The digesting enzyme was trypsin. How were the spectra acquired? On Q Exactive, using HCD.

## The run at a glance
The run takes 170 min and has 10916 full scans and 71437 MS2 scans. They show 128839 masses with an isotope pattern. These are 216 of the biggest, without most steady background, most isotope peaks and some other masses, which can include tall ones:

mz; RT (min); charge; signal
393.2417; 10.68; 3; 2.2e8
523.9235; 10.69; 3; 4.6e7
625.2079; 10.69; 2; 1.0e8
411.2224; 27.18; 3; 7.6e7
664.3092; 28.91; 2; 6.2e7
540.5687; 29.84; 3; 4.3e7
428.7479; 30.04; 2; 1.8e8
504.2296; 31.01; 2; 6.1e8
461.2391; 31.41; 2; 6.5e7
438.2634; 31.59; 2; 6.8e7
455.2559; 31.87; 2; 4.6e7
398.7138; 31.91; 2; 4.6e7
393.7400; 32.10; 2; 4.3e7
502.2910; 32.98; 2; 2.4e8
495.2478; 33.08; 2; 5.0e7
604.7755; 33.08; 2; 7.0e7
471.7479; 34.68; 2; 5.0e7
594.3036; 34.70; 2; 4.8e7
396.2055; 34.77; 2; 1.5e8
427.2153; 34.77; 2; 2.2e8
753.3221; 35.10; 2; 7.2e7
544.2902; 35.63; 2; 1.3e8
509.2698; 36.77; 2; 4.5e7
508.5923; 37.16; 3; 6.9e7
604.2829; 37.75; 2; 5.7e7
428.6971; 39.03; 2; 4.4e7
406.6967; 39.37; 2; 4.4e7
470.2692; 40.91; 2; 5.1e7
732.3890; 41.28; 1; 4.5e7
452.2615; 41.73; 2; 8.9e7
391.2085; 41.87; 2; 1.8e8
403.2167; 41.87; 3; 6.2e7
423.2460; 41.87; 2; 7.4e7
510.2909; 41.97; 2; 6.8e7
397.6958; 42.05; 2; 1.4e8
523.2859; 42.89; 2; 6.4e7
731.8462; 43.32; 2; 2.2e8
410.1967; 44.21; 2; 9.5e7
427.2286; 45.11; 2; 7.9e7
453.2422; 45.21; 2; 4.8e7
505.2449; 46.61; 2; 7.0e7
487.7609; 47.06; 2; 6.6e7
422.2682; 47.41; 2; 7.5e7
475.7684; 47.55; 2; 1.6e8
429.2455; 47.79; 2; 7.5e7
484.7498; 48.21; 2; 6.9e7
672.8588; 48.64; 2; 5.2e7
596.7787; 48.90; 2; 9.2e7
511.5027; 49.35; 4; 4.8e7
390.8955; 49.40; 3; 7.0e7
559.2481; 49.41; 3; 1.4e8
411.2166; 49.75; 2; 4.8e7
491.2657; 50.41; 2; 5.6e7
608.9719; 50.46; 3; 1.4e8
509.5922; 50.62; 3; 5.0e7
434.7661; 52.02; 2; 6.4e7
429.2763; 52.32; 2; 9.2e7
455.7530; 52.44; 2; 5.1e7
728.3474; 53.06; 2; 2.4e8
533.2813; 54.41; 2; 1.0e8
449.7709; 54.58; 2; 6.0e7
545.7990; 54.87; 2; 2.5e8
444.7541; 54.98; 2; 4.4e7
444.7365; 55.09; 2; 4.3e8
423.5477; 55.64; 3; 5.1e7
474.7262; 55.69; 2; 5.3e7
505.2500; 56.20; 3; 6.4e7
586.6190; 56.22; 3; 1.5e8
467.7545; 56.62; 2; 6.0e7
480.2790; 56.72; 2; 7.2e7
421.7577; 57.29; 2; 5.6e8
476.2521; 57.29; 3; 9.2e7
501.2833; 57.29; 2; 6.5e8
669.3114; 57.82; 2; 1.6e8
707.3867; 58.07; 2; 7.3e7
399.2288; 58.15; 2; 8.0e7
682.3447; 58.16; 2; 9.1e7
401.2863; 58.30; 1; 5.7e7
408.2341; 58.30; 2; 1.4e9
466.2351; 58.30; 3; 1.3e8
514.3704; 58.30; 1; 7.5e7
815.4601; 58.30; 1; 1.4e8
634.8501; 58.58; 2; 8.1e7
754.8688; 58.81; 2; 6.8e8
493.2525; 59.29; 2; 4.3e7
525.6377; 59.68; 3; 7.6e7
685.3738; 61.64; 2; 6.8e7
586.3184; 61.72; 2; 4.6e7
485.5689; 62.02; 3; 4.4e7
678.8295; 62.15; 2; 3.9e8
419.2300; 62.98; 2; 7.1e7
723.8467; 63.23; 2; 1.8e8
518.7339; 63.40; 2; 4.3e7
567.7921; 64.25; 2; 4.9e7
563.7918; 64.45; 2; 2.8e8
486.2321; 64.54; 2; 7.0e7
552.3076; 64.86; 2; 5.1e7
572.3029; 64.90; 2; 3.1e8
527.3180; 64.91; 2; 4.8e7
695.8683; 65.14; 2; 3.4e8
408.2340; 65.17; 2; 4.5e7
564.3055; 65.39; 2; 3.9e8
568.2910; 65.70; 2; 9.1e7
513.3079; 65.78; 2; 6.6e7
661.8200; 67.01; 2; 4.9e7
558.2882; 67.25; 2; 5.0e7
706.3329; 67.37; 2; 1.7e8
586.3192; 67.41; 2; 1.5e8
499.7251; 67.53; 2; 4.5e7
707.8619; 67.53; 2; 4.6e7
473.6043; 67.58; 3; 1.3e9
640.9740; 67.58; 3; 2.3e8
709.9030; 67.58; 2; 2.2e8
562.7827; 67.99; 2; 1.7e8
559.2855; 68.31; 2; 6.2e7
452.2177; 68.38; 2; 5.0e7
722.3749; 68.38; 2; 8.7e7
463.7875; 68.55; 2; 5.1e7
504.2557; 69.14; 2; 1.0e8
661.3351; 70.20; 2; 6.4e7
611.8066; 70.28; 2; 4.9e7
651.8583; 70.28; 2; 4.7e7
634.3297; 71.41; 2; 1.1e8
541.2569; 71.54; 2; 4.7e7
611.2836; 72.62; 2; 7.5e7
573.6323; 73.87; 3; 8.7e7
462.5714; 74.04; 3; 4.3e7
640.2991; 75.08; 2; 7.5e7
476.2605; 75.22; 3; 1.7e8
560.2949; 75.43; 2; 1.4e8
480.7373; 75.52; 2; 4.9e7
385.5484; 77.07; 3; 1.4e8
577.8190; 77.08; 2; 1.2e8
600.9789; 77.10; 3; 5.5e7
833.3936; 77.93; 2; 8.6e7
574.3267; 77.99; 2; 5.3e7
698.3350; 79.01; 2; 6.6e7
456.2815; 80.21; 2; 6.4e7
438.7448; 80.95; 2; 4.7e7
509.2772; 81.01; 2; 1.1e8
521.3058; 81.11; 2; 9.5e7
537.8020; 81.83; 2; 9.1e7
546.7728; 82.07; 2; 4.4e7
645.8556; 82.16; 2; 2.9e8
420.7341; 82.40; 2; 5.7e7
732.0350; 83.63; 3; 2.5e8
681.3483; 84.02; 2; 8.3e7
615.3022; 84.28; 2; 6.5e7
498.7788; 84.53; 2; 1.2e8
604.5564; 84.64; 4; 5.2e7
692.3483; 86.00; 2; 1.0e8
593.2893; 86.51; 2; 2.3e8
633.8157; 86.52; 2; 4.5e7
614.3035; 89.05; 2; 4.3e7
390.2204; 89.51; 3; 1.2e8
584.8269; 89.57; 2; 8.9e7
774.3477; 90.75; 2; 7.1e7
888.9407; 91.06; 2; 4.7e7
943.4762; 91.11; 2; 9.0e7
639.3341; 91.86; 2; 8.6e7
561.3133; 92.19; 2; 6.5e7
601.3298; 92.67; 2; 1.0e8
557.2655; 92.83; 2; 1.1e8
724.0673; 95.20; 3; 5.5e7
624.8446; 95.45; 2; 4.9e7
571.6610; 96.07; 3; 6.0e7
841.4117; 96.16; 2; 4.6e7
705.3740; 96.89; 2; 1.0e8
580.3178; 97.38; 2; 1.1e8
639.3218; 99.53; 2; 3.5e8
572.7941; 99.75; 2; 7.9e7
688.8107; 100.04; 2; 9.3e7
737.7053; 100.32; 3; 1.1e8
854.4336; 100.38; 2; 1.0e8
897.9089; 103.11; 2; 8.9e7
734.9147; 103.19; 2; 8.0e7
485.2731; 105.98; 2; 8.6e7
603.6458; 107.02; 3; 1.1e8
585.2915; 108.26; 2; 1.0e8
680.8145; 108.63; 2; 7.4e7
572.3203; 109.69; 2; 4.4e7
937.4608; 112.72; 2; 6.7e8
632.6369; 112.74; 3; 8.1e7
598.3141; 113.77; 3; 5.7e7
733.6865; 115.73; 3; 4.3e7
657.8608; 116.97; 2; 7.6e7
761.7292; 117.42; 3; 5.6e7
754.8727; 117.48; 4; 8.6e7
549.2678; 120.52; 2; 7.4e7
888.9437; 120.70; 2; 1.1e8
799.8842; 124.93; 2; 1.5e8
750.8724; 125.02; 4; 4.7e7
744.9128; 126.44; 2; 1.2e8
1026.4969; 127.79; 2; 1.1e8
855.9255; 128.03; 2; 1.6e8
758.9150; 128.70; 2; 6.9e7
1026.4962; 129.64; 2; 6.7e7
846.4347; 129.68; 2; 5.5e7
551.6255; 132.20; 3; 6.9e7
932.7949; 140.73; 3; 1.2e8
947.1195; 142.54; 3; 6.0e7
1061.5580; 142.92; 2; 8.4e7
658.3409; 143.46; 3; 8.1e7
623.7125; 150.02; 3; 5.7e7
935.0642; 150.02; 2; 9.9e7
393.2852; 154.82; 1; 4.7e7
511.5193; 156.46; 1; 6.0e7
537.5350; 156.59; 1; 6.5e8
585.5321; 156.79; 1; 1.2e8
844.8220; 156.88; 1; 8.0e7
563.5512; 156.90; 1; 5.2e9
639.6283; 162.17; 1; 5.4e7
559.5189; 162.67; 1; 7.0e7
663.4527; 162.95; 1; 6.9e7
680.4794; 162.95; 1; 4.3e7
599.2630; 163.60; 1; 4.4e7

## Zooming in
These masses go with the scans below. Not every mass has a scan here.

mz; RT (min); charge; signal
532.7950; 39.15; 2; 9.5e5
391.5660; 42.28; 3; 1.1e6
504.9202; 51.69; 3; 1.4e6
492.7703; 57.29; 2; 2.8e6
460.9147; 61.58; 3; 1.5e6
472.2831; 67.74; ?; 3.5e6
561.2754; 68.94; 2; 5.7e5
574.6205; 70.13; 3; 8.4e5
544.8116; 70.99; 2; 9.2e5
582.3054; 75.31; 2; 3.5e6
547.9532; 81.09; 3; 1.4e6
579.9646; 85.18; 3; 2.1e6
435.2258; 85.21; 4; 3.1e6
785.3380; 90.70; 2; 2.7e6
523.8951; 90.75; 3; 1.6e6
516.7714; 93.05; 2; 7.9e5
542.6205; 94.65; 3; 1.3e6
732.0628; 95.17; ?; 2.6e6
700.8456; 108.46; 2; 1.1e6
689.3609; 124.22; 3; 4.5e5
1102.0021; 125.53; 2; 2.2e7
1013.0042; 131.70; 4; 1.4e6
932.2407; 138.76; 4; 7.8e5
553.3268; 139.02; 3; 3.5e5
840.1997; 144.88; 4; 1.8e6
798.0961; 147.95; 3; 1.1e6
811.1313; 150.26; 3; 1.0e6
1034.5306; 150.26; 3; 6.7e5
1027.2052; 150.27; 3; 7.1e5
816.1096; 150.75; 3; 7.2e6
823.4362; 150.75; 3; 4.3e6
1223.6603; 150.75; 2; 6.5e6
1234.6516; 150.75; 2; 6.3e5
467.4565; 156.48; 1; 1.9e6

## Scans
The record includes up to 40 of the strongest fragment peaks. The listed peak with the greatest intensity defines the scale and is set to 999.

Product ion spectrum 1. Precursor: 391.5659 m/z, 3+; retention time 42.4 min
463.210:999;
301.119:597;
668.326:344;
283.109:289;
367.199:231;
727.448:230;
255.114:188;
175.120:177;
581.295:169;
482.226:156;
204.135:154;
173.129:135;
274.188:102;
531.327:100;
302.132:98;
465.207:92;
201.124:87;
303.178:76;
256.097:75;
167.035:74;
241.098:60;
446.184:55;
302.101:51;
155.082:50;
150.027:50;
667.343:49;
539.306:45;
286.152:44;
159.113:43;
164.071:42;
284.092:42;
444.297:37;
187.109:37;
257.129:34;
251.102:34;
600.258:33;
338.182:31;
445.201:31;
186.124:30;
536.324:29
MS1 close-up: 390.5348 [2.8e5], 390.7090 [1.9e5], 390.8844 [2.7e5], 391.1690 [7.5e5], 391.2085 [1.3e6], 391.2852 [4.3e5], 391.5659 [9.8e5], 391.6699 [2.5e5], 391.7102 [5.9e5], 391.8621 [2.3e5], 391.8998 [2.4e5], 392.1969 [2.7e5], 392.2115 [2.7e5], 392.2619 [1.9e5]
Ions assigned: y1 175.120 | y2 274.188 | y4 444.297 | y5 531.327 | y7 727.448
Suggested sequence: LGM[Oxidation]KPVSGIVR
Confidence in the match: 0.80

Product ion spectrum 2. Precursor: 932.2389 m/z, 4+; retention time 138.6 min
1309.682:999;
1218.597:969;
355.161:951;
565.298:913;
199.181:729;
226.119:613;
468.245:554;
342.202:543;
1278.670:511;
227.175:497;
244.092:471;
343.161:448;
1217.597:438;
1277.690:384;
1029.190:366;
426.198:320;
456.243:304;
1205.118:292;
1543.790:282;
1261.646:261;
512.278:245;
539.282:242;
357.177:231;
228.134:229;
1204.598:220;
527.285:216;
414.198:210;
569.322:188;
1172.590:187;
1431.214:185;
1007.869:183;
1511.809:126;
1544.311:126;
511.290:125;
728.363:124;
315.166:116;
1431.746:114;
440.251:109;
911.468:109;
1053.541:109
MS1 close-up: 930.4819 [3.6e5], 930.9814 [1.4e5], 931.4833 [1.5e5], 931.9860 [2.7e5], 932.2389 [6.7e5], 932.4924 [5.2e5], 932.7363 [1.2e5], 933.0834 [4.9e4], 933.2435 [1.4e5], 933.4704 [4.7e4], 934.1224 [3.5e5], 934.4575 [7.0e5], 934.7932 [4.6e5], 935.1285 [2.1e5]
Ions assigned: y4 468.245 | y5 565.298 | y6 728.363 | y20^2 1204.598 | y22^2 1309.682 | y26^3 1029.190 | b2 227.175 | b3 342.202 | b6 569.322 | a2 199.181 | internal-AGV 228.134 | internal-DAG 244.092 | internal-DAGV 343.161 | internal-PQE 355.161 | internal-LDAG 357.177 | internal-APQE 426.198
Suggested sequence: LLDAGVAPQEIPLPHEFLVNRDLM[Oxidation]AQLYPSFSK with an M+1 precursor
Confidence in the match: 0.50
Other candidates: LLDAGVAPQEIPLPHEFLVN[Deamidated]RDLM[Oxidation]AQLYPSFSK - 0.20; LLDAGVAPQ[Deamidated]EIPLPHEFLVNRDLM[Oxidation]AQLYPSFSK - 0.15; LLDAGVAPQEIPLPHEFLVNRDLM[Oxidation]AQ[Deamidated]LYPSFSK - 0.05
Either deamidation, or the instrument picked a heavier isotope.

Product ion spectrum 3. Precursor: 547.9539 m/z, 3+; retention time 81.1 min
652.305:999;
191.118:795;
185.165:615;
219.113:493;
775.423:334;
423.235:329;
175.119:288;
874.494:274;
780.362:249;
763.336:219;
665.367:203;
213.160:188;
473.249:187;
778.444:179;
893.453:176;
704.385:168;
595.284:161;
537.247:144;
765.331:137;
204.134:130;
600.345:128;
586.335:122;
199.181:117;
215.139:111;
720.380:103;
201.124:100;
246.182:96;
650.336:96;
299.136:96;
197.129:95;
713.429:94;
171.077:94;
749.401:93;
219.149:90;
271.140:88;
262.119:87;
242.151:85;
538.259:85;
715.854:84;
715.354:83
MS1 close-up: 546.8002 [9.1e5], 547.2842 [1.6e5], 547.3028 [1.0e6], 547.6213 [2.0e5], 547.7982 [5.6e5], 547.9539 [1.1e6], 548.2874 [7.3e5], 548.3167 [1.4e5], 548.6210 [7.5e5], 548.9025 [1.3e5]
Ions assigned: y1 175.119 | y3 423.235 | y4 538.259 | y5 595.284 | y6 652.305 | y7 780.362 | y8 893.453 | y12^2 715.354 | b2 213.160 | b6 749.401 | y7-NH3 763.336 | b4-H2O^2 219.149 | a2 185.165 | internal-IQ 242.151 | internal-NF 262.119 | internal-KNFM[Oxidation] 537.247 | y12^2 iso1 715.854
Suggested sequence: VIKNFM[Oxidation]IQGGDFTR
Confidence in the match: 0.99

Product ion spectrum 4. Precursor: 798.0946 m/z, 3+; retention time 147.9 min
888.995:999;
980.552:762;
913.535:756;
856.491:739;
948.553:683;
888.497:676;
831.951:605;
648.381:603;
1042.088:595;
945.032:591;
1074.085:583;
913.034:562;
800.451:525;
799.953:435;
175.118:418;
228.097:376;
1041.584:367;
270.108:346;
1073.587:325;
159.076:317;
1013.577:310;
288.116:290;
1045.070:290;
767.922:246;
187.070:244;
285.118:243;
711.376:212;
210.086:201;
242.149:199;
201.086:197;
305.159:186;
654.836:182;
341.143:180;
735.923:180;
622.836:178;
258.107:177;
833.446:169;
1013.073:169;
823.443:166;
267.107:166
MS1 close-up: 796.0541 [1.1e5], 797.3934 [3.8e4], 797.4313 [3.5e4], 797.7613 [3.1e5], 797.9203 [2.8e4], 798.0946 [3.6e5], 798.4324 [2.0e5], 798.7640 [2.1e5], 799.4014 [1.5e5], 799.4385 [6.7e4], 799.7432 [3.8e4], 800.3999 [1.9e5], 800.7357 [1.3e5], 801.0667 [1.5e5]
Ions assigned: y1 175.118 | y5 648.381 | y10^2 654.836 | y11^2 711.376 | y12^2 767.922 | y13^2 831.951 | y14^2 888.497 | y15^2 945.032 | y16^2 980.552 | y17^2 1045.070 | y18^2 1073.587 | y2-NH3 305.159 | y10-CH4SO^2 622.836 | y12-CH4SO^2 735.923 | y13-CH4SO^2 799.953 | y13-NH3^2 823.443 | y14-CH4SO^2 856.491 | y15-CH4SO^2 913.034 | y16-CH4SO^2 948.553 | y17-CH4SO^2 1013.073 | y18-CH4SO^2 1041.584 | b3-H2O 228.097 | b4-H2O 285.118 | internal-GEA 258.107 | internal-TGE-H2O 270.108 | internal-TGE 288.116 | y13-CH4SO^2 iso1 800.451 | y14^2 iso1 888.995 | y15-CH4SO^2 iso1 913.535 | y17-CH4SO^2 iso1 1013.577 | y18-CH4SO^2 iso1 1042.088 | y18^2 iso1 1074.085
Suggested sequence: GSTGEALLQLLEM[Oxidation]RLDNVIFR with an M+1 precursor
Confidence in the match: 0.75
Other candidates: GSTGEALLQLLEM[Oxidation]RLDNIVFR with an M+1 precursor - 0.25
More than one peptide fits the precursor and some of the fragments.

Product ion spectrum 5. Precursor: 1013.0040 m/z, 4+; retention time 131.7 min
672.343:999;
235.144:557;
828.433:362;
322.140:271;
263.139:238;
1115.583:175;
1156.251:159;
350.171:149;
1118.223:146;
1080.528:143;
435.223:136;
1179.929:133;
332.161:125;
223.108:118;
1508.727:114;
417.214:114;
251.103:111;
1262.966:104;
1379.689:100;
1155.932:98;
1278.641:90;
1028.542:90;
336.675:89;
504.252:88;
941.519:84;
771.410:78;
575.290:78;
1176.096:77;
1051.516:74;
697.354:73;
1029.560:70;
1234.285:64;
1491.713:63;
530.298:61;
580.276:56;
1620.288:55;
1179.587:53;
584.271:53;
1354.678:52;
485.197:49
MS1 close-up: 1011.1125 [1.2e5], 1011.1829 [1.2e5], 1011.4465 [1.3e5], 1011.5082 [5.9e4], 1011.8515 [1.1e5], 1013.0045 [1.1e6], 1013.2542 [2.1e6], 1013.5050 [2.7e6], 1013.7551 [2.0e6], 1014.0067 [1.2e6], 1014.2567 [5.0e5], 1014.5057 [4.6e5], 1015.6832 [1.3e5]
Ions assigned: y8 828.433 | y30^3 1051.516 | y31^2 1620.288 | y31^3 1080.528 | y32^3 1118.223 | y34^3 1179.587 | y36^3 1262.966 | b2 263.139 | b3 350.171 | b5 584.271 | b6 697.354 | b3-H2O 332.161 | a2 235.144 | internal-SYA 322.140 | internal-SYAL 435.223 | y34^3 iso1 1179.929
Suggested sequence: YVSYALLSGDSSVLEDRCLNGLKETYSSLGVPANSNAR
Confidence in the match: 0.55

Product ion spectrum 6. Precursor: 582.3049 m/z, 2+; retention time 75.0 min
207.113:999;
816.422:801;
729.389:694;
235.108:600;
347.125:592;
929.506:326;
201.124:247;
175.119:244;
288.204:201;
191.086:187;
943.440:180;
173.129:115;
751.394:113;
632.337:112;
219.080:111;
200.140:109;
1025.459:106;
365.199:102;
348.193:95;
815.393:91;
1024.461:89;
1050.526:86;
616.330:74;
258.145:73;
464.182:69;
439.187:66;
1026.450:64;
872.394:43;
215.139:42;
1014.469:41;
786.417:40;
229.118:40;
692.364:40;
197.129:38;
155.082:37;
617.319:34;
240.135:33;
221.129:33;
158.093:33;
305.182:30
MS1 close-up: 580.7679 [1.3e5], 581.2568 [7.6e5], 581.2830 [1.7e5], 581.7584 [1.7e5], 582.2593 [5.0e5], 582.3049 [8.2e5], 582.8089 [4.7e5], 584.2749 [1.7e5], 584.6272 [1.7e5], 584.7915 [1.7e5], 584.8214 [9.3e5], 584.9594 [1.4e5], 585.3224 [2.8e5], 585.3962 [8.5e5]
Ions assigned: y1 175.119 | y2 288.204 | y5 632.337 | y6 729.389 | y6^2 365.199 | y7 816.422 | y8 929.506 | b2 235.108 | b3 348.193 | y1-NH3 158.093 | a2 207.113 | internal-IS-CO 173.129 | internal-IS 201.124
Suggested sequence: SFISPSQELR
Confidence in the match: 0.99

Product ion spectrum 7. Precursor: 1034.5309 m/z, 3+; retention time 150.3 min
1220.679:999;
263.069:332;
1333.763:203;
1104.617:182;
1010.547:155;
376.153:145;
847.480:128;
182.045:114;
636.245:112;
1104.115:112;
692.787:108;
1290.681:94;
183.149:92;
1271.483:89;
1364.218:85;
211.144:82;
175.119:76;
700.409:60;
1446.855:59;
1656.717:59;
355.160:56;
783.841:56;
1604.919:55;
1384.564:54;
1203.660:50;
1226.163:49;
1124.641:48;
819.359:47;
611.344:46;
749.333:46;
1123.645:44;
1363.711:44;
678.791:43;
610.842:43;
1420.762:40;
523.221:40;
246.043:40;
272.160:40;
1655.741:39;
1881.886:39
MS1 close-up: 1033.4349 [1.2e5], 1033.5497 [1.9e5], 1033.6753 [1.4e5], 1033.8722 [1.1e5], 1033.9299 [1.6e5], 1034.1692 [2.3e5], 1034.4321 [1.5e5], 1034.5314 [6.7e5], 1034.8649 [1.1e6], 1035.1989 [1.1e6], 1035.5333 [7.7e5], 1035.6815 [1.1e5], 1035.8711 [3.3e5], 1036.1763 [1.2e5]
Ions assigned: y1 175.119 | y6 700.409 | y7 847.480 | y8 1010.547 | y10 1220.679 | y10^2 610.842 | y11 1333.763 | y12 1446.855 | y14 1604.919 | y19^2 1104.115 | y23^2 1363.711 | b2 263.069 | b3 376.153 | b4 523.221 | b10 1271.483 | b11 1384.564 | b14 1655.741 | b16 1881.886 | y10-NH3 1203.660 | internal-LP-CO 183.149 | internal-LP 211.144 | internal-LSA 272.160 | y10^2 iso1 611.344 | y19^2 iso1 1104.617 | y23^2 iso1 1364.218
Suggested sequence: DM[Oxidation]IFEQDPEQILSAILPLYFNGQILR plus a sodium ion in place of a proton (+21.982 Da), site not determined
Confidence in the match: 0.90

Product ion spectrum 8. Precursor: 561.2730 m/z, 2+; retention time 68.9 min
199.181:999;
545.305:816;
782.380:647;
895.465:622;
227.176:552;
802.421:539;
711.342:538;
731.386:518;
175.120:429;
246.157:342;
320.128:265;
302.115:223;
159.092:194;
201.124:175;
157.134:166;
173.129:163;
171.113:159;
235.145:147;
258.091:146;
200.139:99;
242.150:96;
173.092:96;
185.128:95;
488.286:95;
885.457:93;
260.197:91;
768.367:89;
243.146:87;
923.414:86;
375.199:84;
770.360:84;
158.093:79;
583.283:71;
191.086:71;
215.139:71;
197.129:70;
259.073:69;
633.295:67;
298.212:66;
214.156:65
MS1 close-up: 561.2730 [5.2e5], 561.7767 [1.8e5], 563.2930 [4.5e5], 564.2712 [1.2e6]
Ions assigned: y1 175.120 | y2 246.157 | y3 375.199 | y4 488.286 | y5 545.305 | y6 731.386 | y7 802.421 | b2 173.092 | b3 320.128 | y1-NH3 158.093 | y8-CH4SO 885.457 | b3-H2O 302.115 | imm(W) 159.092
Suggested sequence: ATM[Oxidation]AWGLEAR
Confidence in the match: 0.99

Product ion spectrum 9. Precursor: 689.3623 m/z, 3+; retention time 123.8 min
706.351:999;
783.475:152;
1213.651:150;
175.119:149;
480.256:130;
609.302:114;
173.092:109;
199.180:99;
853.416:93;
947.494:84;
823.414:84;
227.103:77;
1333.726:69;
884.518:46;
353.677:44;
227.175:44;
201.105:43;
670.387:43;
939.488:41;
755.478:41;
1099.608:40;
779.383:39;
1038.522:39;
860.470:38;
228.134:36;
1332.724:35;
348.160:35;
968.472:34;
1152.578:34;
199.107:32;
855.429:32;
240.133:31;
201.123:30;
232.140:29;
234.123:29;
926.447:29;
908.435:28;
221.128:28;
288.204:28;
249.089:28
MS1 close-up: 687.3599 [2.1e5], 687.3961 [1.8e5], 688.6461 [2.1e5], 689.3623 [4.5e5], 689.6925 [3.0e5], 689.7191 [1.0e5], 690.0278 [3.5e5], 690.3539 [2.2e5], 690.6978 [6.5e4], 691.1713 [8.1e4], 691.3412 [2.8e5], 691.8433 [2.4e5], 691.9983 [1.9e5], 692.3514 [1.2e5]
Ions assigned: y1 175.119 | y2 232.140 | y4 480.256 | y5 609.302 | y6 706.351 | y6^2 353.677 | y7 853.416 | y16^2 947.494 | b2 173.092 | b6 670.387 | b7 783.475 | b8 884.518 | b10 1099.608 | b11 1213.651 | a7 755.478 | internal-PE-CO 199.107 | internal-LL-CO 199.180 | internal-PE 227.103 | internal-LL 227.175
Suggested sequence: TALDRLLTTNNFPEFTGR
Confidence in the match: 0.99

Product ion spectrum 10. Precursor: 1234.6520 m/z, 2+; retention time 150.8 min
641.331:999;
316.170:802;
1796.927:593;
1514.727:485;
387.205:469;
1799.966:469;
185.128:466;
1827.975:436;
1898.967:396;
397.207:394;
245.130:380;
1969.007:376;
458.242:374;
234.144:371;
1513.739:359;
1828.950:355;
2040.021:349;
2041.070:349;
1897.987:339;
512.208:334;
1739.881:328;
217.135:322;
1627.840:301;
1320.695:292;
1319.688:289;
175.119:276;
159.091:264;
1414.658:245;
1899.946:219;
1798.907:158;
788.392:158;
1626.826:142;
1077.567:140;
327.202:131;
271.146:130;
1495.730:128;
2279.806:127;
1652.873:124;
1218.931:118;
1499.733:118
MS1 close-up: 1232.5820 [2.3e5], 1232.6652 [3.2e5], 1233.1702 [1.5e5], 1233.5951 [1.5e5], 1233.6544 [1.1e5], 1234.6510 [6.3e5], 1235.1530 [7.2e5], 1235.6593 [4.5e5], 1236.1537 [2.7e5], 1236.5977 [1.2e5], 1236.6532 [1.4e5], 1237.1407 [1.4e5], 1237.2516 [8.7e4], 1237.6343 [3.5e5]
Ions assigned: y2 234.144 | y3 397.207 | y5 641.331 | y6 788.392 | y11 1414.658 | y12 1513.739 | y13 1626.826 | y14 1739.881 | y15 1796.927 | y16 1897.987 | y17 1969.007 | y18 2040.021 | b2 185.128 | b3 316.170 | b13 1319.688 | b17 1827.975 | y12-H2O 1495.730 | a17 1799.966 | internal-ML-CO 217.135 | internal-ML 245.130 | internal-AMLA 387.205 | b13 iso1 1320.695
Suggested sequence: IAMLAATGLIVQDLFTFPFYSK + a sodium ion in place of a proton (+21.982 Da) (site open)
Confidence in the match: 0.90

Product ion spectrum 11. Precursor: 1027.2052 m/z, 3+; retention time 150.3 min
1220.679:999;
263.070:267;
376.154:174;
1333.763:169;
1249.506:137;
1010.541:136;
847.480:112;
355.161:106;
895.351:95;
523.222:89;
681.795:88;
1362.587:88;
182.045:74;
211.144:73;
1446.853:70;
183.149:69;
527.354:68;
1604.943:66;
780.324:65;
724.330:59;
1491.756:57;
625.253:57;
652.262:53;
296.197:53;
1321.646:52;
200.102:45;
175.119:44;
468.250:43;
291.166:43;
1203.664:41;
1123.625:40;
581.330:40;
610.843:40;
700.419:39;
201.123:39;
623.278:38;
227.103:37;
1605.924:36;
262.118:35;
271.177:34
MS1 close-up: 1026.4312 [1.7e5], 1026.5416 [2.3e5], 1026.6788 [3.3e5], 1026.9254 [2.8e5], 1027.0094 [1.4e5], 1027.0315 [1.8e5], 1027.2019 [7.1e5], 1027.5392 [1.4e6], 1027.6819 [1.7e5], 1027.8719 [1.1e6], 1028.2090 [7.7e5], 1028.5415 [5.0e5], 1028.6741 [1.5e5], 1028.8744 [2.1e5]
Compared with scan 7, this peptide measures about 21.98 Da lighter. Recurring here: scan 7's b4, y1, y7, y8, y10, y10^2, y11 and y12. Moved by the same mass: scan 7's b10 to 1249.506, b11 to 1362.587.
Ions assigned: y1 175.119 | y7 847.480 | y8 1010.541 | y9 1123.625 | y10 1220.679 | y10^2 610.843 | y11 1333.763 | y12 1446.853 | b2 263.070 | b3 376.154 | b4 523.222 | b5 652.262 | b6 780.324 | b7 895.351 | b10 1249.506 | b11 1362.587 | y2-NH3 271.177 | internal-LP-CO 183.149 | internal-LS 201.123 | internal-LP 211.144 | internal-PE 227.103 | internal-FN 262.118 | internal-PEQ 355.161 | internal-PEQIL 581.330
Suggested sequence: DM[Oxidation]IFEQDPEQILSAILPLYFNGQILR
Confidence in the match: 0.90

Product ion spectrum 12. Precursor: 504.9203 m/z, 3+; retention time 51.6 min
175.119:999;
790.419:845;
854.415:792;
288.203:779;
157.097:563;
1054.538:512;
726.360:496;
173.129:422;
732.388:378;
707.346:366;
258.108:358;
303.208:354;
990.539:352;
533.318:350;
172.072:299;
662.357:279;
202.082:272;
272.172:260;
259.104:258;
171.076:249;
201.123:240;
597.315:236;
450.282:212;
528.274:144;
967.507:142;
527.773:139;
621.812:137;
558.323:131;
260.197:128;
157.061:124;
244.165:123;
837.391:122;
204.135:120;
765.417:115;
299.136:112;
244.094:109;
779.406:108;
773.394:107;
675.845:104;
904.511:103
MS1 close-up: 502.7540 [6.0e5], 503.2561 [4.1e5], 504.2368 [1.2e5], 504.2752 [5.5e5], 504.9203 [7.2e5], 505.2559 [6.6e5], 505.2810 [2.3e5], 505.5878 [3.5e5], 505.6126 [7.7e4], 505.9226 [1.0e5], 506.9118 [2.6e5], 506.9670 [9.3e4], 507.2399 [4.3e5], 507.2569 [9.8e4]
Ions assigned: y1 175.119 | y3 450.282 | y4 597.315 | y5 726.360 | y6 854.415 | y7 967.507 | y8 1054.538 | y8^2 527.773 | y10^2 621.812 | y12^2 707.346 | b2 157.097 | y4-CH4SO 533.318 | y6-CH4SO 790.419 | y6-NH3 837.391 | y8-CH4SO 990.539 | internal-GN 172.072 | internal-SI-CO 173.129 | internal-SI 201.123 | internal-NS 202.082 | internal-QE 258.108 | internal-GNS 259.104 | y8^2 iso1 528.274
Suggested sequence: VGNSTSIQEM[Oxidation]FKR
Confidence in the match: 0.99

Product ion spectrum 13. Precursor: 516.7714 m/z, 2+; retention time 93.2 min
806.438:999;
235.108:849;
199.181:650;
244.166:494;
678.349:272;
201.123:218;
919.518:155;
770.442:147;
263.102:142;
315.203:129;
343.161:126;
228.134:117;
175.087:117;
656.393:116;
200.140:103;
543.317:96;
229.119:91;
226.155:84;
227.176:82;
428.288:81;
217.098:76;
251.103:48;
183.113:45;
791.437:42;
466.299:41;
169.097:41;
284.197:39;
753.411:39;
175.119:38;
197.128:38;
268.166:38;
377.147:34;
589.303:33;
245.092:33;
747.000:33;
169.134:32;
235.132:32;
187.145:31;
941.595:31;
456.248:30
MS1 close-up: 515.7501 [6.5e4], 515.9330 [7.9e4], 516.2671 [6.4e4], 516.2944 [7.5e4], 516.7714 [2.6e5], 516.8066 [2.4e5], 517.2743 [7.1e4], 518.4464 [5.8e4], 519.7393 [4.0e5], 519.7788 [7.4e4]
Ions assigned: y2 244.166 | y3 315.203 | y4 428.288 | y5 543.317 | y6 656.393 | y7 770.442 | b2 263.102 | b3 377.147 | y2-H2O 226.155 | y7-NH3 753.411 | b2-H2O 245.092 | a2 235.108 | internal-NID 343.161 | internal-NIDL 456.248
Suggested sequence: DFNIDLAPK
Confidence in the match: 0.99

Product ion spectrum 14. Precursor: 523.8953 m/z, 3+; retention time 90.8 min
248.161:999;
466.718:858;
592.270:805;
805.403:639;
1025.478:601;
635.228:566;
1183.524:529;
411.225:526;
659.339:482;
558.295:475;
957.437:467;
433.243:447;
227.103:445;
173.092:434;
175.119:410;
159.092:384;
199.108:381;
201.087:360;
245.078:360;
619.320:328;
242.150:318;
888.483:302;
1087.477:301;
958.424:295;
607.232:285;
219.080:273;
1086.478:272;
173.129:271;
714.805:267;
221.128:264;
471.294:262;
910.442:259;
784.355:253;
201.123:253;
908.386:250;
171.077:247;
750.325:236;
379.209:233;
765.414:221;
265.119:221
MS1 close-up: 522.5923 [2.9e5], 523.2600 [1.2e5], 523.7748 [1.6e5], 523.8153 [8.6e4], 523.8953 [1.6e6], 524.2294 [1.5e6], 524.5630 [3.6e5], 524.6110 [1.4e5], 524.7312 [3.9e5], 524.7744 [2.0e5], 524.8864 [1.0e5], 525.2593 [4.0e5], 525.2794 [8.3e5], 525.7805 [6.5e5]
Ions assigned: y2 248.161 | y3 411.225 | y4 558.295 | y5 659.339 | y8 1086.478 | y9 1183.524 | y9^2 592.270 | b6 635.228 | a6 607.232 | y8 iso1 1087.477
Suggested sequence: AAEDPEFETFYTK with a sodium ion in place of a proton (+21.982 Da); the site is not settled
Confidence in the match: 0.90

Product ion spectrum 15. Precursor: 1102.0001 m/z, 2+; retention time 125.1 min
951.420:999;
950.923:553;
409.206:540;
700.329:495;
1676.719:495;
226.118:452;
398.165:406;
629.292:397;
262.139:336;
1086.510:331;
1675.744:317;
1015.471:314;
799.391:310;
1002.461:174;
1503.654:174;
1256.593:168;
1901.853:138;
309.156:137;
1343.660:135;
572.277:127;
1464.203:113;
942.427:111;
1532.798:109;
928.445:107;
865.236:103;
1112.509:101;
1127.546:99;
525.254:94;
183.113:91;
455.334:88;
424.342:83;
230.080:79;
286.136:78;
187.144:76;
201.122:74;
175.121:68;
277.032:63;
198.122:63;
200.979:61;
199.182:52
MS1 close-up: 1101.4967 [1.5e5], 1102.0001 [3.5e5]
Ions assigned: y2 262.139 | y3 409.206 | y4 572.277 | y5 629.292 | y6 700.329 | y7 799.391 | y8 928.445 | y9 1015.471 | y10 1086.510 | y12 1256.593 | y13 1343.660 | y14 1503.654 | y16 1675.744 | y18^2 950.923 | b2 201.122 | y18-NH3^2 942.427 | b2-H2O 183.113 | internal-PQ-CO 198.122 | internal-PQ 226.118 | internal-PQGD 398.165 | y18^2 iso1 951.420
Suggested sequence: LSTPQGDC[Carbamidomethyl]SGLASEVAGYFDK with an M+1 precursor
Confidence in the match: 0.85
Other candidates: LSTPQ[Deamidated]GDC[Carbamidomethyl]SGLASEVAGYFDK - 0.05
Either deamidation, or the instrument picked a heavier isotope.

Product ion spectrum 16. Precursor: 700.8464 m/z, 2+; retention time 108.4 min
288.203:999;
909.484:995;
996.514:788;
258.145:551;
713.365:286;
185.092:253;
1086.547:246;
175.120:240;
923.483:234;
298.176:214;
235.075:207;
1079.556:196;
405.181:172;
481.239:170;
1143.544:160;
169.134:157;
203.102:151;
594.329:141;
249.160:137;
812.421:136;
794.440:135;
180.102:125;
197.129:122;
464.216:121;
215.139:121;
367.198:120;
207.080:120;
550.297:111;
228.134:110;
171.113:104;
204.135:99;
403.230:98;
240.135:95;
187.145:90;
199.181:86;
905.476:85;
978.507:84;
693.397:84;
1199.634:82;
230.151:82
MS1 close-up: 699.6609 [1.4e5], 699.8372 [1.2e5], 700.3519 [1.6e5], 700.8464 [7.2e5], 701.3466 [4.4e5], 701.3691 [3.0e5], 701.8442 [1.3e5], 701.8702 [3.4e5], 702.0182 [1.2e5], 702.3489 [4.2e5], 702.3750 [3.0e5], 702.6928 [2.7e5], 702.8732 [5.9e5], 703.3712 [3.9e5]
Ions assigned: y1 175.120 | y2 288.203 | y3 403.230 | y4 550.297 | y5 713.365 | y7 909.484 | y8 996.514 | y9 1143.544 | b3 258.145 | b4 405.181 | y8-H2O 978.507 | y9-CH4SO 1079.556 | b3-H2O 240.135 | a3 230.151 | internal-PV-CO 169.134 | internal-GI 171.113 | internal-SP 185.092 | internal-PV 197.129 | internal-M[Oxidation]S-CO 207.080 | internal-M[Oxidation]S 235.075
Suggested sequence: SGIM[Oxidation]SPVYFDLR
Confidence in the match: 0.99

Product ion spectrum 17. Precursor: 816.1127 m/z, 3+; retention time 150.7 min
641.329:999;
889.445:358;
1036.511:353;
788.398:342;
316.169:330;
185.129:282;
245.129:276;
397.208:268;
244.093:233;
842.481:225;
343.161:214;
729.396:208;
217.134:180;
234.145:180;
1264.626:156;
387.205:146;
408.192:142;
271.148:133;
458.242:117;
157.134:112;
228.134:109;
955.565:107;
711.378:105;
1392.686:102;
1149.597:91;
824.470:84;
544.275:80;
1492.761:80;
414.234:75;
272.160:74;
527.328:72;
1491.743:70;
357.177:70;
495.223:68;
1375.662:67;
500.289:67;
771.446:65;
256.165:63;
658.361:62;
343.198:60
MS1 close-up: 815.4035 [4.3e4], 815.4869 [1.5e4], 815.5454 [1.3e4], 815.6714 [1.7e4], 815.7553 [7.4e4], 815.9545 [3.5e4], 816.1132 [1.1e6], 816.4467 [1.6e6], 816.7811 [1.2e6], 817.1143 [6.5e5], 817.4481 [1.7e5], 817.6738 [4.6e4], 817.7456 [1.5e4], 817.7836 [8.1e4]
Compared with scan 10, the neutral mass is about 21.97 Da lighter. Shared peaks include scan 10's b2, b3, y2, y3, y5 and y6. Shifted by that mass: that scan's y11 to 1392.686, y12 to 1491.743.
Ions assigned: y2 234.145 | y3 397.208 | y4 544.275 | y5 641.329 | y6 788.398 | y7 889.445 | y8 1036.511 | y9 1149.597 | y10 1264.626 | y11 1392.686 | y12 1491.743 | b2 185.129 | b3 316.169 | b5 500.289 | b8 729.396 | b9 842.481 | b10 955.565 | y11-NH3 1375.662 | b9-H2O 824.470 | a2 157.134 | internal-FP-CO 217.134 | internal-VQ 228.134 | internal-QD 244.093 | internal-FP 245.129 | internal-LAA 256.165 | internal-TGL 272.160 | internal-VQD 343.161 | internal-ATGL 343.198 | internal-QDL 357.177 | internal-AMLA 387.205 | internal-PFY 408.192 | internal-PFYS 495.223
Suggested sequence: IAMLAATGLIVQDLFTFPFYSK
Confidence in the match: 0.90

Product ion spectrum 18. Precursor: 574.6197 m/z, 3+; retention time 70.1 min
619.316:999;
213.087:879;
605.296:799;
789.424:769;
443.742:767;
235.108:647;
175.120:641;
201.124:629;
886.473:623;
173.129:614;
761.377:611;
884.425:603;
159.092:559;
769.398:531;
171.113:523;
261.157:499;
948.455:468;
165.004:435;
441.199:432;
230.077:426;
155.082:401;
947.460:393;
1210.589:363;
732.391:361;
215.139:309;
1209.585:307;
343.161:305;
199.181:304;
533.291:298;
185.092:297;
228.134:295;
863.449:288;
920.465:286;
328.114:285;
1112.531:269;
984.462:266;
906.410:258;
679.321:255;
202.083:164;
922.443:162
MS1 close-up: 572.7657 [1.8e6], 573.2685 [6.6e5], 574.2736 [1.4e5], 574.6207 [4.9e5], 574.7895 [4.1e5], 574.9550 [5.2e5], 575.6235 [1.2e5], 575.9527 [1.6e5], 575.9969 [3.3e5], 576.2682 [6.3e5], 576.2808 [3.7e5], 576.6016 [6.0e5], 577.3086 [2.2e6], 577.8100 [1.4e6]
Ions assigned: y2 261.157 | y7 769.398 | y8 884.425 | y10 1112.531 | y11 1209.585 | y11^2 605.296 | b2 171.113 | y11 iso1 1210.589
Suggested sequence: GLINDPDLDGSHNINK
Confidence in the match: 0.90

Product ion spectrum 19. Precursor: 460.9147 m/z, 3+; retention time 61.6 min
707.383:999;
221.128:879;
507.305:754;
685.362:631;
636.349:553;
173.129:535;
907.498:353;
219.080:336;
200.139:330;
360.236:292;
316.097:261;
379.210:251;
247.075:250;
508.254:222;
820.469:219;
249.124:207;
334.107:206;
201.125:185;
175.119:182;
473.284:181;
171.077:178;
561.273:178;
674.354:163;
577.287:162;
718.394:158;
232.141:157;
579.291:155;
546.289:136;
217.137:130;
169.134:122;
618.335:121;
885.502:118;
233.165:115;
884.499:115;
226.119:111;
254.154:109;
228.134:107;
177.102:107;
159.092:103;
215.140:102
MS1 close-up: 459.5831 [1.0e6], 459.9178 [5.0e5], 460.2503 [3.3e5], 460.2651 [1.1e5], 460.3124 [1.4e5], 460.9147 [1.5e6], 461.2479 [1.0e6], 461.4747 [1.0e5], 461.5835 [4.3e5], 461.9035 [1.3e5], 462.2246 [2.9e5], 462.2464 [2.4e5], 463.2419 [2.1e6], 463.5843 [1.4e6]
Ions assigned: y3 360.236 | y4 507.305 | y4^2 254.154 | y5 636.349 | y6 707.383 | y7 820.469 | y8 907.498 | y10^2 577.287 | b5 561.273 | b6 674.354 | y5-H2O 618.335 | internal-DMS-H2O 316.097 | internal-DMS 334.107
Suggested sequence: VKDMSLAEFGRK
Confidence in the match: 0.99

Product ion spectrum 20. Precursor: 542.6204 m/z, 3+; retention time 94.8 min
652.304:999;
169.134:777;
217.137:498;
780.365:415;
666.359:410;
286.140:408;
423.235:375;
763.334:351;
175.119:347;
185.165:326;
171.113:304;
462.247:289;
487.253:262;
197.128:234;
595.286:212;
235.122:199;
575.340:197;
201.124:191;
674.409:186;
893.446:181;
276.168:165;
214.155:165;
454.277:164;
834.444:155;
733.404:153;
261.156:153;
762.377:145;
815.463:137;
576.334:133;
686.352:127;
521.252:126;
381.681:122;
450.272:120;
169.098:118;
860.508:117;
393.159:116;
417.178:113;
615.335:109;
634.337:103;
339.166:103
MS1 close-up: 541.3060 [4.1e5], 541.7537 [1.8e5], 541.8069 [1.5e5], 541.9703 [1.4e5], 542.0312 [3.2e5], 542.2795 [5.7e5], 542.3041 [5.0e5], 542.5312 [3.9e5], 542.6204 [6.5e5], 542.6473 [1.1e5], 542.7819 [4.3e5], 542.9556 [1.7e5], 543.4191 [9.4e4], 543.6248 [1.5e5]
Compared with scan 3, this peptide measures about 16.00 Da lighter. Recurring here: that scan's y1, y3, y5, y6, y7 and y8. Moved by the same mass: scan 3's b6 to 733.404.
Ions assigned: y1 175.119 | y2 276.168 | y3 423.235 | y5 595.286 | y6 652.304 | y7 780.365 | y8 893.446 | b6 733.404 | y7-NH3 763.334 | y7-H2O^2 381.681 | a2 185.165 | internal-NFM 393.159 | internal-KNFM 521.252
Suggested sequence: VIKNFMIQGGDFTR
Confidence in the match: 0.99

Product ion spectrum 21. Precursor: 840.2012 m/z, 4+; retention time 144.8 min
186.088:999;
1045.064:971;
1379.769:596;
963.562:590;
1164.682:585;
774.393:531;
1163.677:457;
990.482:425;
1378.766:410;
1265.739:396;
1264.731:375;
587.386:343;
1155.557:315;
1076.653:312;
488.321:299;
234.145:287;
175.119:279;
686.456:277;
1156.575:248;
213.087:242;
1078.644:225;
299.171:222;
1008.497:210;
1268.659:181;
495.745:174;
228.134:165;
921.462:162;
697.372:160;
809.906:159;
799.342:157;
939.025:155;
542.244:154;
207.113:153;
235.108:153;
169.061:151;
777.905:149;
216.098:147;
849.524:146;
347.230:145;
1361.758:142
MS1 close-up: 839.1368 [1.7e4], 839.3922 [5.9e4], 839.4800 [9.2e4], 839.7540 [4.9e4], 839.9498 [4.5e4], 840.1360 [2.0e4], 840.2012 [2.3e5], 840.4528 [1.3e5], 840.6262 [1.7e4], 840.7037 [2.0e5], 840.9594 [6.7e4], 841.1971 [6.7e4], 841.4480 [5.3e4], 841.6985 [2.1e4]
Ions assigned: y2 234.145 | y3 347.230 | y16^2 939.025 | y18^2 1045.064 | b7 774.393 | b8 921.462 | b9 1008.497 | b10 1155.557 | b11 1268.659 | b9-H2O 990.482 | b9-H2O^2 495.745 | internal-PDLTD 542.244
Suggested sequence: M[Oxidation]RLTQGAFSFLPDLTDEQIVKQIQYAISK with an M+1 precursor
Confidence in the match: 0.90

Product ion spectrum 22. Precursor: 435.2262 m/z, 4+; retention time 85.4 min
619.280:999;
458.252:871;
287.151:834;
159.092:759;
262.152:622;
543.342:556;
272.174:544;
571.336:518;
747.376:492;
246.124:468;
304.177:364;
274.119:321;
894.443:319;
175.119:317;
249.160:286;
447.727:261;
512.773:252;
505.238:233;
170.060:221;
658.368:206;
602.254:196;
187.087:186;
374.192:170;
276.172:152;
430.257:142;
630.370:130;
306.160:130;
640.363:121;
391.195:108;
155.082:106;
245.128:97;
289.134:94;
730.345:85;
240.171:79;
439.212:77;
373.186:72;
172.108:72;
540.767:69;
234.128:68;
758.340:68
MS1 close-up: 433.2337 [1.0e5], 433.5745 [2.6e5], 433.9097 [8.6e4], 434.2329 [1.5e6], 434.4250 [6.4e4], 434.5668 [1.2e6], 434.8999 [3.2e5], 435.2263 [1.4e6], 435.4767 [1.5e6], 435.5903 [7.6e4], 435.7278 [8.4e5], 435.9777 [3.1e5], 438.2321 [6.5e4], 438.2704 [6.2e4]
Ions assigned: y1 175.119 | y2 262.152 | y3 391.195 | y4 505.238 | y5 619.280 | y6 747.376 | y6^2 374.192 | y7 894.443 | y7^2 447.727 | y8^2 540.767 | b2 304.177 | b4 458.252 | b5 571.336 | b6 658.368 | y2-NH3 245.128 | y3-H2O 373.186 | y5-NH3 602.254 | y6-NH3 730.345 | y7-NH3^2 439.212 | b2-NH3 287.151 | b6-H2O 640.363 | a4 430.257 | a5 543.342 | a6 630.370 | internal-PG 155.082 | internal-SW-CO 246.124 | internal-SW 274.119 | internal-FK 276.172 | imm(W) 159.092
Suggested sequence: FRPGLSWFKNNESR
Confidence in the match: 0.99

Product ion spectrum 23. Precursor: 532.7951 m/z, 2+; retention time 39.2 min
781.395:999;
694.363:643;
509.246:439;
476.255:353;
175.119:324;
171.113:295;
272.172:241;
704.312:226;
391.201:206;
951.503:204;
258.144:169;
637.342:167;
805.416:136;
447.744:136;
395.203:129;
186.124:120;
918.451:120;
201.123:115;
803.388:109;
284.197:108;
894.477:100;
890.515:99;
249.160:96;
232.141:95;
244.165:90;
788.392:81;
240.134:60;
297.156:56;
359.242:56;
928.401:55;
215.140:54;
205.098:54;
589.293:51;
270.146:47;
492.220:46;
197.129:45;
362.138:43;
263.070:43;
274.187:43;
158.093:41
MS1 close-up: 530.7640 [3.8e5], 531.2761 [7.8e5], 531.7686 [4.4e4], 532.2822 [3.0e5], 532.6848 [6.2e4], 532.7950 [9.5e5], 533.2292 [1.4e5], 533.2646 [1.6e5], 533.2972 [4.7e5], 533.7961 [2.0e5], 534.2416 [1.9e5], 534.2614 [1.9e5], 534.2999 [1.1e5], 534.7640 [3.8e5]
Ions assigned: y1 175.119 | y2 232.141 | y3 395.203 | y4 509.246 | y5 637.342 | y6 694.363 | y7 781.395 | y7^2 391.201 | y8 894.477 | y8^2 447.744 | y9 951.503 | y9^2 476.255 | b2 171.113 | b3 284.197 | y1-NH3 158.093 | y4-NH3 492.220 | internal-GK 186.124 | internal-LS 201.123 | internal-GLS-H2O 240.134 | internal-GLS 258.144
Suggested sequence: LGLSGKNYGR
Confidence in the match: 0.99

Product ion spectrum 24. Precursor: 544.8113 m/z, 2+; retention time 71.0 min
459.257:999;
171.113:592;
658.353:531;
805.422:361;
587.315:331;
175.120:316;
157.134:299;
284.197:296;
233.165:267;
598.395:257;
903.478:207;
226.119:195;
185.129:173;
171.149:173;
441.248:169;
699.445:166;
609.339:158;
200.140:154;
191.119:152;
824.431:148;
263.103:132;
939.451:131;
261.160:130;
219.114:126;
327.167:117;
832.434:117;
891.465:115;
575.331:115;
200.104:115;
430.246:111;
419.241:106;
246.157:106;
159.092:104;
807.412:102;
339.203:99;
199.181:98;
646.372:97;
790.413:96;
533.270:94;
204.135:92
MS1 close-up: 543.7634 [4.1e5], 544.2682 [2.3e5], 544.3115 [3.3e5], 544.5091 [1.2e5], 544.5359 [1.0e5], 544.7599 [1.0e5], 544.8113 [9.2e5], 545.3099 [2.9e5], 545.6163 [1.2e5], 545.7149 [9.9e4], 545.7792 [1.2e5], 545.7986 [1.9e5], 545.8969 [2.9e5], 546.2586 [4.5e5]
Ions assigned: y2 204.135 | y5 459.257 | y7 587.315 | y8 658.353 | y9 805.422 | b2 171.113 | b3 284.197 | y5-H2O 441.248 | internal-FA-CO 191.119 | internal-AGA 200.104 | internal-FA 219.114 | internal-GAP 226.119 | internal-LF-CO 233.165 | internal-LF 261.160 | internal-APGT 327.167
Suggested sequence: AVLFAGAPGTGK
Confidence in the match: 0.90

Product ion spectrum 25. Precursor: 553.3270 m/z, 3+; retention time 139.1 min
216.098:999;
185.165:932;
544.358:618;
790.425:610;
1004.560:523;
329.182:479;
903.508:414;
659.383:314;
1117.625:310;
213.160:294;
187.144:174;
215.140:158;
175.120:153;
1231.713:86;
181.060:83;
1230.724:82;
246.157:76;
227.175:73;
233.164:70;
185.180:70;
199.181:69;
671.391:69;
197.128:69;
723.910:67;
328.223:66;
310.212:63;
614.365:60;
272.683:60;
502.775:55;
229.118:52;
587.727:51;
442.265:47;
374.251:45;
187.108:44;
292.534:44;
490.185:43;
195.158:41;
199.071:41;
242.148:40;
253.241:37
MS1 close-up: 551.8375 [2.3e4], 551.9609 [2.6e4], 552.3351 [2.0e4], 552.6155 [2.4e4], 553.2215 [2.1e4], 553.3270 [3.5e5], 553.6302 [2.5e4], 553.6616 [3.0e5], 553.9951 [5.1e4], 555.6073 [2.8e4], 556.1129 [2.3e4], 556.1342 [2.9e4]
Ions assigned: y1 175.120 | y2 246.157 | y3 374.251 | y5 544.358 | y5^2 272.683 | y6 659.383 | y7 790.425 | y8 903.508 | y9 1004.560 | y11 1230.724 | b2 213.160 | a2 185.165 | internal-VS 187.108 | internal-LT-CO 187.144 | internal-LT-H2O 197.128 | internal-LL-CO 199.181 | internal-LT 215.140 | internal-SQ 216.098 | internal-LL 227.175 | internal-QL 242.148 | internal-LLT-H2O 310.212 | internal-LLT 328.223 | internal-SQL 329.182 | internal-SQLL 442.265
Suggested sequence: IVSQLLTLMDGLKAR
Confidence in the match: 0.99

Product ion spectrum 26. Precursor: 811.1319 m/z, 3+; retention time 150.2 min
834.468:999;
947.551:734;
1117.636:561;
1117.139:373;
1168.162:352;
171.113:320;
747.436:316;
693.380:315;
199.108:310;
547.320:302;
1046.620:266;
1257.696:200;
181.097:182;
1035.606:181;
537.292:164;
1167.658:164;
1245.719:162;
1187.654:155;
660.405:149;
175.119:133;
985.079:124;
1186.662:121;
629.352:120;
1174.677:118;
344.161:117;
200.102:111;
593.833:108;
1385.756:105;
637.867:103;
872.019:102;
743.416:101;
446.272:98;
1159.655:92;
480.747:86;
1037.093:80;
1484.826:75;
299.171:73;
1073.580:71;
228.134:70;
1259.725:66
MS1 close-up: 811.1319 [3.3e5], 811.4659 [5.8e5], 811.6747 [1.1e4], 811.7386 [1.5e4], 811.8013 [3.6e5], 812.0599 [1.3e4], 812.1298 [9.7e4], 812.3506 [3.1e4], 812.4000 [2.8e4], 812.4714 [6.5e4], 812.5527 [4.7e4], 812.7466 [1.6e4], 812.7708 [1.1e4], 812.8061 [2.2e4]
Ions assigned: y1 175.119 | y4 446.272 | y5 547.320 | y6 660.405 | y7 747.436 | y8 834.468 | y9 947.551 | y10 1046.620 | y11 1174.677 | y12 1245.719 | y18^2 985.079 | y19^2 1035.606 | y20^2 1117.139 | y21^2 1167.658 | b2 199.108 | b8^2 480.747 | b9 1073.580 | b9^2 537.292 | b10 1186.662 | b10^2 593.833 | b11 1257.696 | b11^2 629.352 | b12 1385.756 | b12^2 693.380 | b13 1484.826 | b2-H2O 181.097 | b3-H2O 344.161 | a2 171.113 | internal-AQ 200.102 | internal-NL 228.134 | internal-AQV 299.171 | y20^2 iso1 1117.636 | y21^2 iso1 1168.162
Suggested sequence: PTYTNLNRLIAQVISSITASLR
Confidence in the match: 0.99

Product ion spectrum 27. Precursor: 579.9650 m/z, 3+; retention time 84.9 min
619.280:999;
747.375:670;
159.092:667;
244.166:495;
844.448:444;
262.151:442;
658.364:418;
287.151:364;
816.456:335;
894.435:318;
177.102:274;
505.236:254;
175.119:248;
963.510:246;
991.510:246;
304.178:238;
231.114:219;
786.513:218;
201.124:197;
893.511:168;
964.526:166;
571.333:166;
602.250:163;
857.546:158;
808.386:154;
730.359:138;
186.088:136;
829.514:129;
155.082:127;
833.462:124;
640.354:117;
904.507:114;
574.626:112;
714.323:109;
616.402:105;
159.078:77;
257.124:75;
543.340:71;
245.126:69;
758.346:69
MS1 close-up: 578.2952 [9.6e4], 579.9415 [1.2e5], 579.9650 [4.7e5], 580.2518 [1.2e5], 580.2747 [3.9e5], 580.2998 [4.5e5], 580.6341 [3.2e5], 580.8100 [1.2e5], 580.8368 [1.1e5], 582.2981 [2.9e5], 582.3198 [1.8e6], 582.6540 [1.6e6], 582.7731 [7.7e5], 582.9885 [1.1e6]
The same neutral mass as scan 22, in a different charge state and at about the same time. Shared peaks include scan 22's b2, b5, b6, y1, y2, y4, y5 and y6.
Ions assigned: y1 175.119 | y2 262.151 | y4 505.236 | y5 619.280 | y6 747.375 | b2 304.178 | b5 571.333 | b6 658.364 | b7 844.448 | b8 991.510 | y2-NH3 245.126 | y5-NH3 602.250 | b2-NH3 287.151 | b6-H2O 640.354 | a5 543.340 | a7 816.456 | internal-PG 155.082 | internal-LS 201.124 | imm(W) 159.092
Suggested sequence: FRPGLSWFKNNESR
Confidence in the match: 0.99

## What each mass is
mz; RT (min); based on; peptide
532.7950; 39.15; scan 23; LGLSGKNYGR
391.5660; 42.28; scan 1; LGM[Oxidation]KPVSGIVR (uncertain)
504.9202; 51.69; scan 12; VGNSTSIQEM[Oxidation]FKR
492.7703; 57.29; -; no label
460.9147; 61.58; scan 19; VKDMSLAEFGRK
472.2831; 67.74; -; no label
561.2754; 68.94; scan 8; ATM[Oxidation]AWGLEAR
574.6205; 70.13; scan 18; GLINDPDLDGSHNINK
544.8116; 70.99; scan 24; AVLFAGAPGTGK
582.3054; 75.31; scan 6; SFISPSQELR
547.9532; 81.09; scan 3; VIKNFM[Oxidation]IQGGDFTR
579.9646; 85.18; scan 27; FRPGLSWFKNNESR
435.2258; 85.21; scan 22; FRPGLSWFKNNESR
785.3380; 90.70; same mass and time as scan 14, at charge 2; AAEDPEFETFYTK and a sodium ion in place of a proton (+21.982 Da), position not fixed by the fragments
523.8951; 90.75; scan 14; AAEDPEFETFYTK and a sodium ion in place of a proton (+21.982 Da), position not fixed by the fragments
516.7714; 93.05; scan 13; DFNIDLAPK
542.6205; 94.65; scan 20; VIKNFMIQGGDFTR
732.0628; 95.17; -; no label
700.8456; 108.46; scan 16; SGIM[Oxidation]SPVYFDLR
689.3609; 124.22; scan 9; TALDRLLTTNNFPEFTGR
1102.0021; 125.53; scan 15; LSTPQGDC[Carbamidomethyl]SGLASEVAGYFDK with an M+1 precursor
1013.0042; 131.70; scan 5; YVSYALLSGDSSVLEDRCLNGLKETYSSLGVPANSNAR (uncertain)
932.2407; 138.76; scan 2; LLDAGVAPQEIPLPHEFLVNRDLM[Oxidation]AQLYPSFSK with an M+1 precursor (uncertain)
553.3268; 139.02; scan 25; IVSQLLTLMDGLKAR
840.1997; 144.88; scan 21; M[Oxidation]RLTQGAFSFLPDLTDEQIVKQIQYAISK with an M+1 precursor
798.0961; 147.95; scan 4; GSTGEALLQLLEM[Oxidation]RLDNVIFR with an M+1 precursor (uncertain)
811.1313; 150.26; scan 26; PTYTNLNRLIAQVISSITASLR
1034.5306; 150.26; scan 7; DM[Oxidation]IFEQDPEQILSAILPLYFNGQILR + a sodium ion in place of a proton (+21.982 Da) (site open)
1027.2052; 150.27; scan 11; DM[Oxidation]IFEQDPEQILSAILPLYFNGQILR
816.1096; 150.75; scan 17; IAMLAATGLIVQDLFTFPFYSK
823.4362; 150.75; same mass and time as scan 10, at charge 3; IAMLAATGLIVQDLFTFPFYSK, carrying a sodium ion in place of a proton (+21.982 Da) at an undetermined site
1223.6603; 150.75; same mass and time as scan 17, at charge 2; IAMLAATGLIVQDLFTFPFYSK
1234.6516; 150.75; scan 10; IAMLAATGLIVQDLFTFPFYSK with a sodium ion in place of a proton (+21.982 Da) (unlocalised)
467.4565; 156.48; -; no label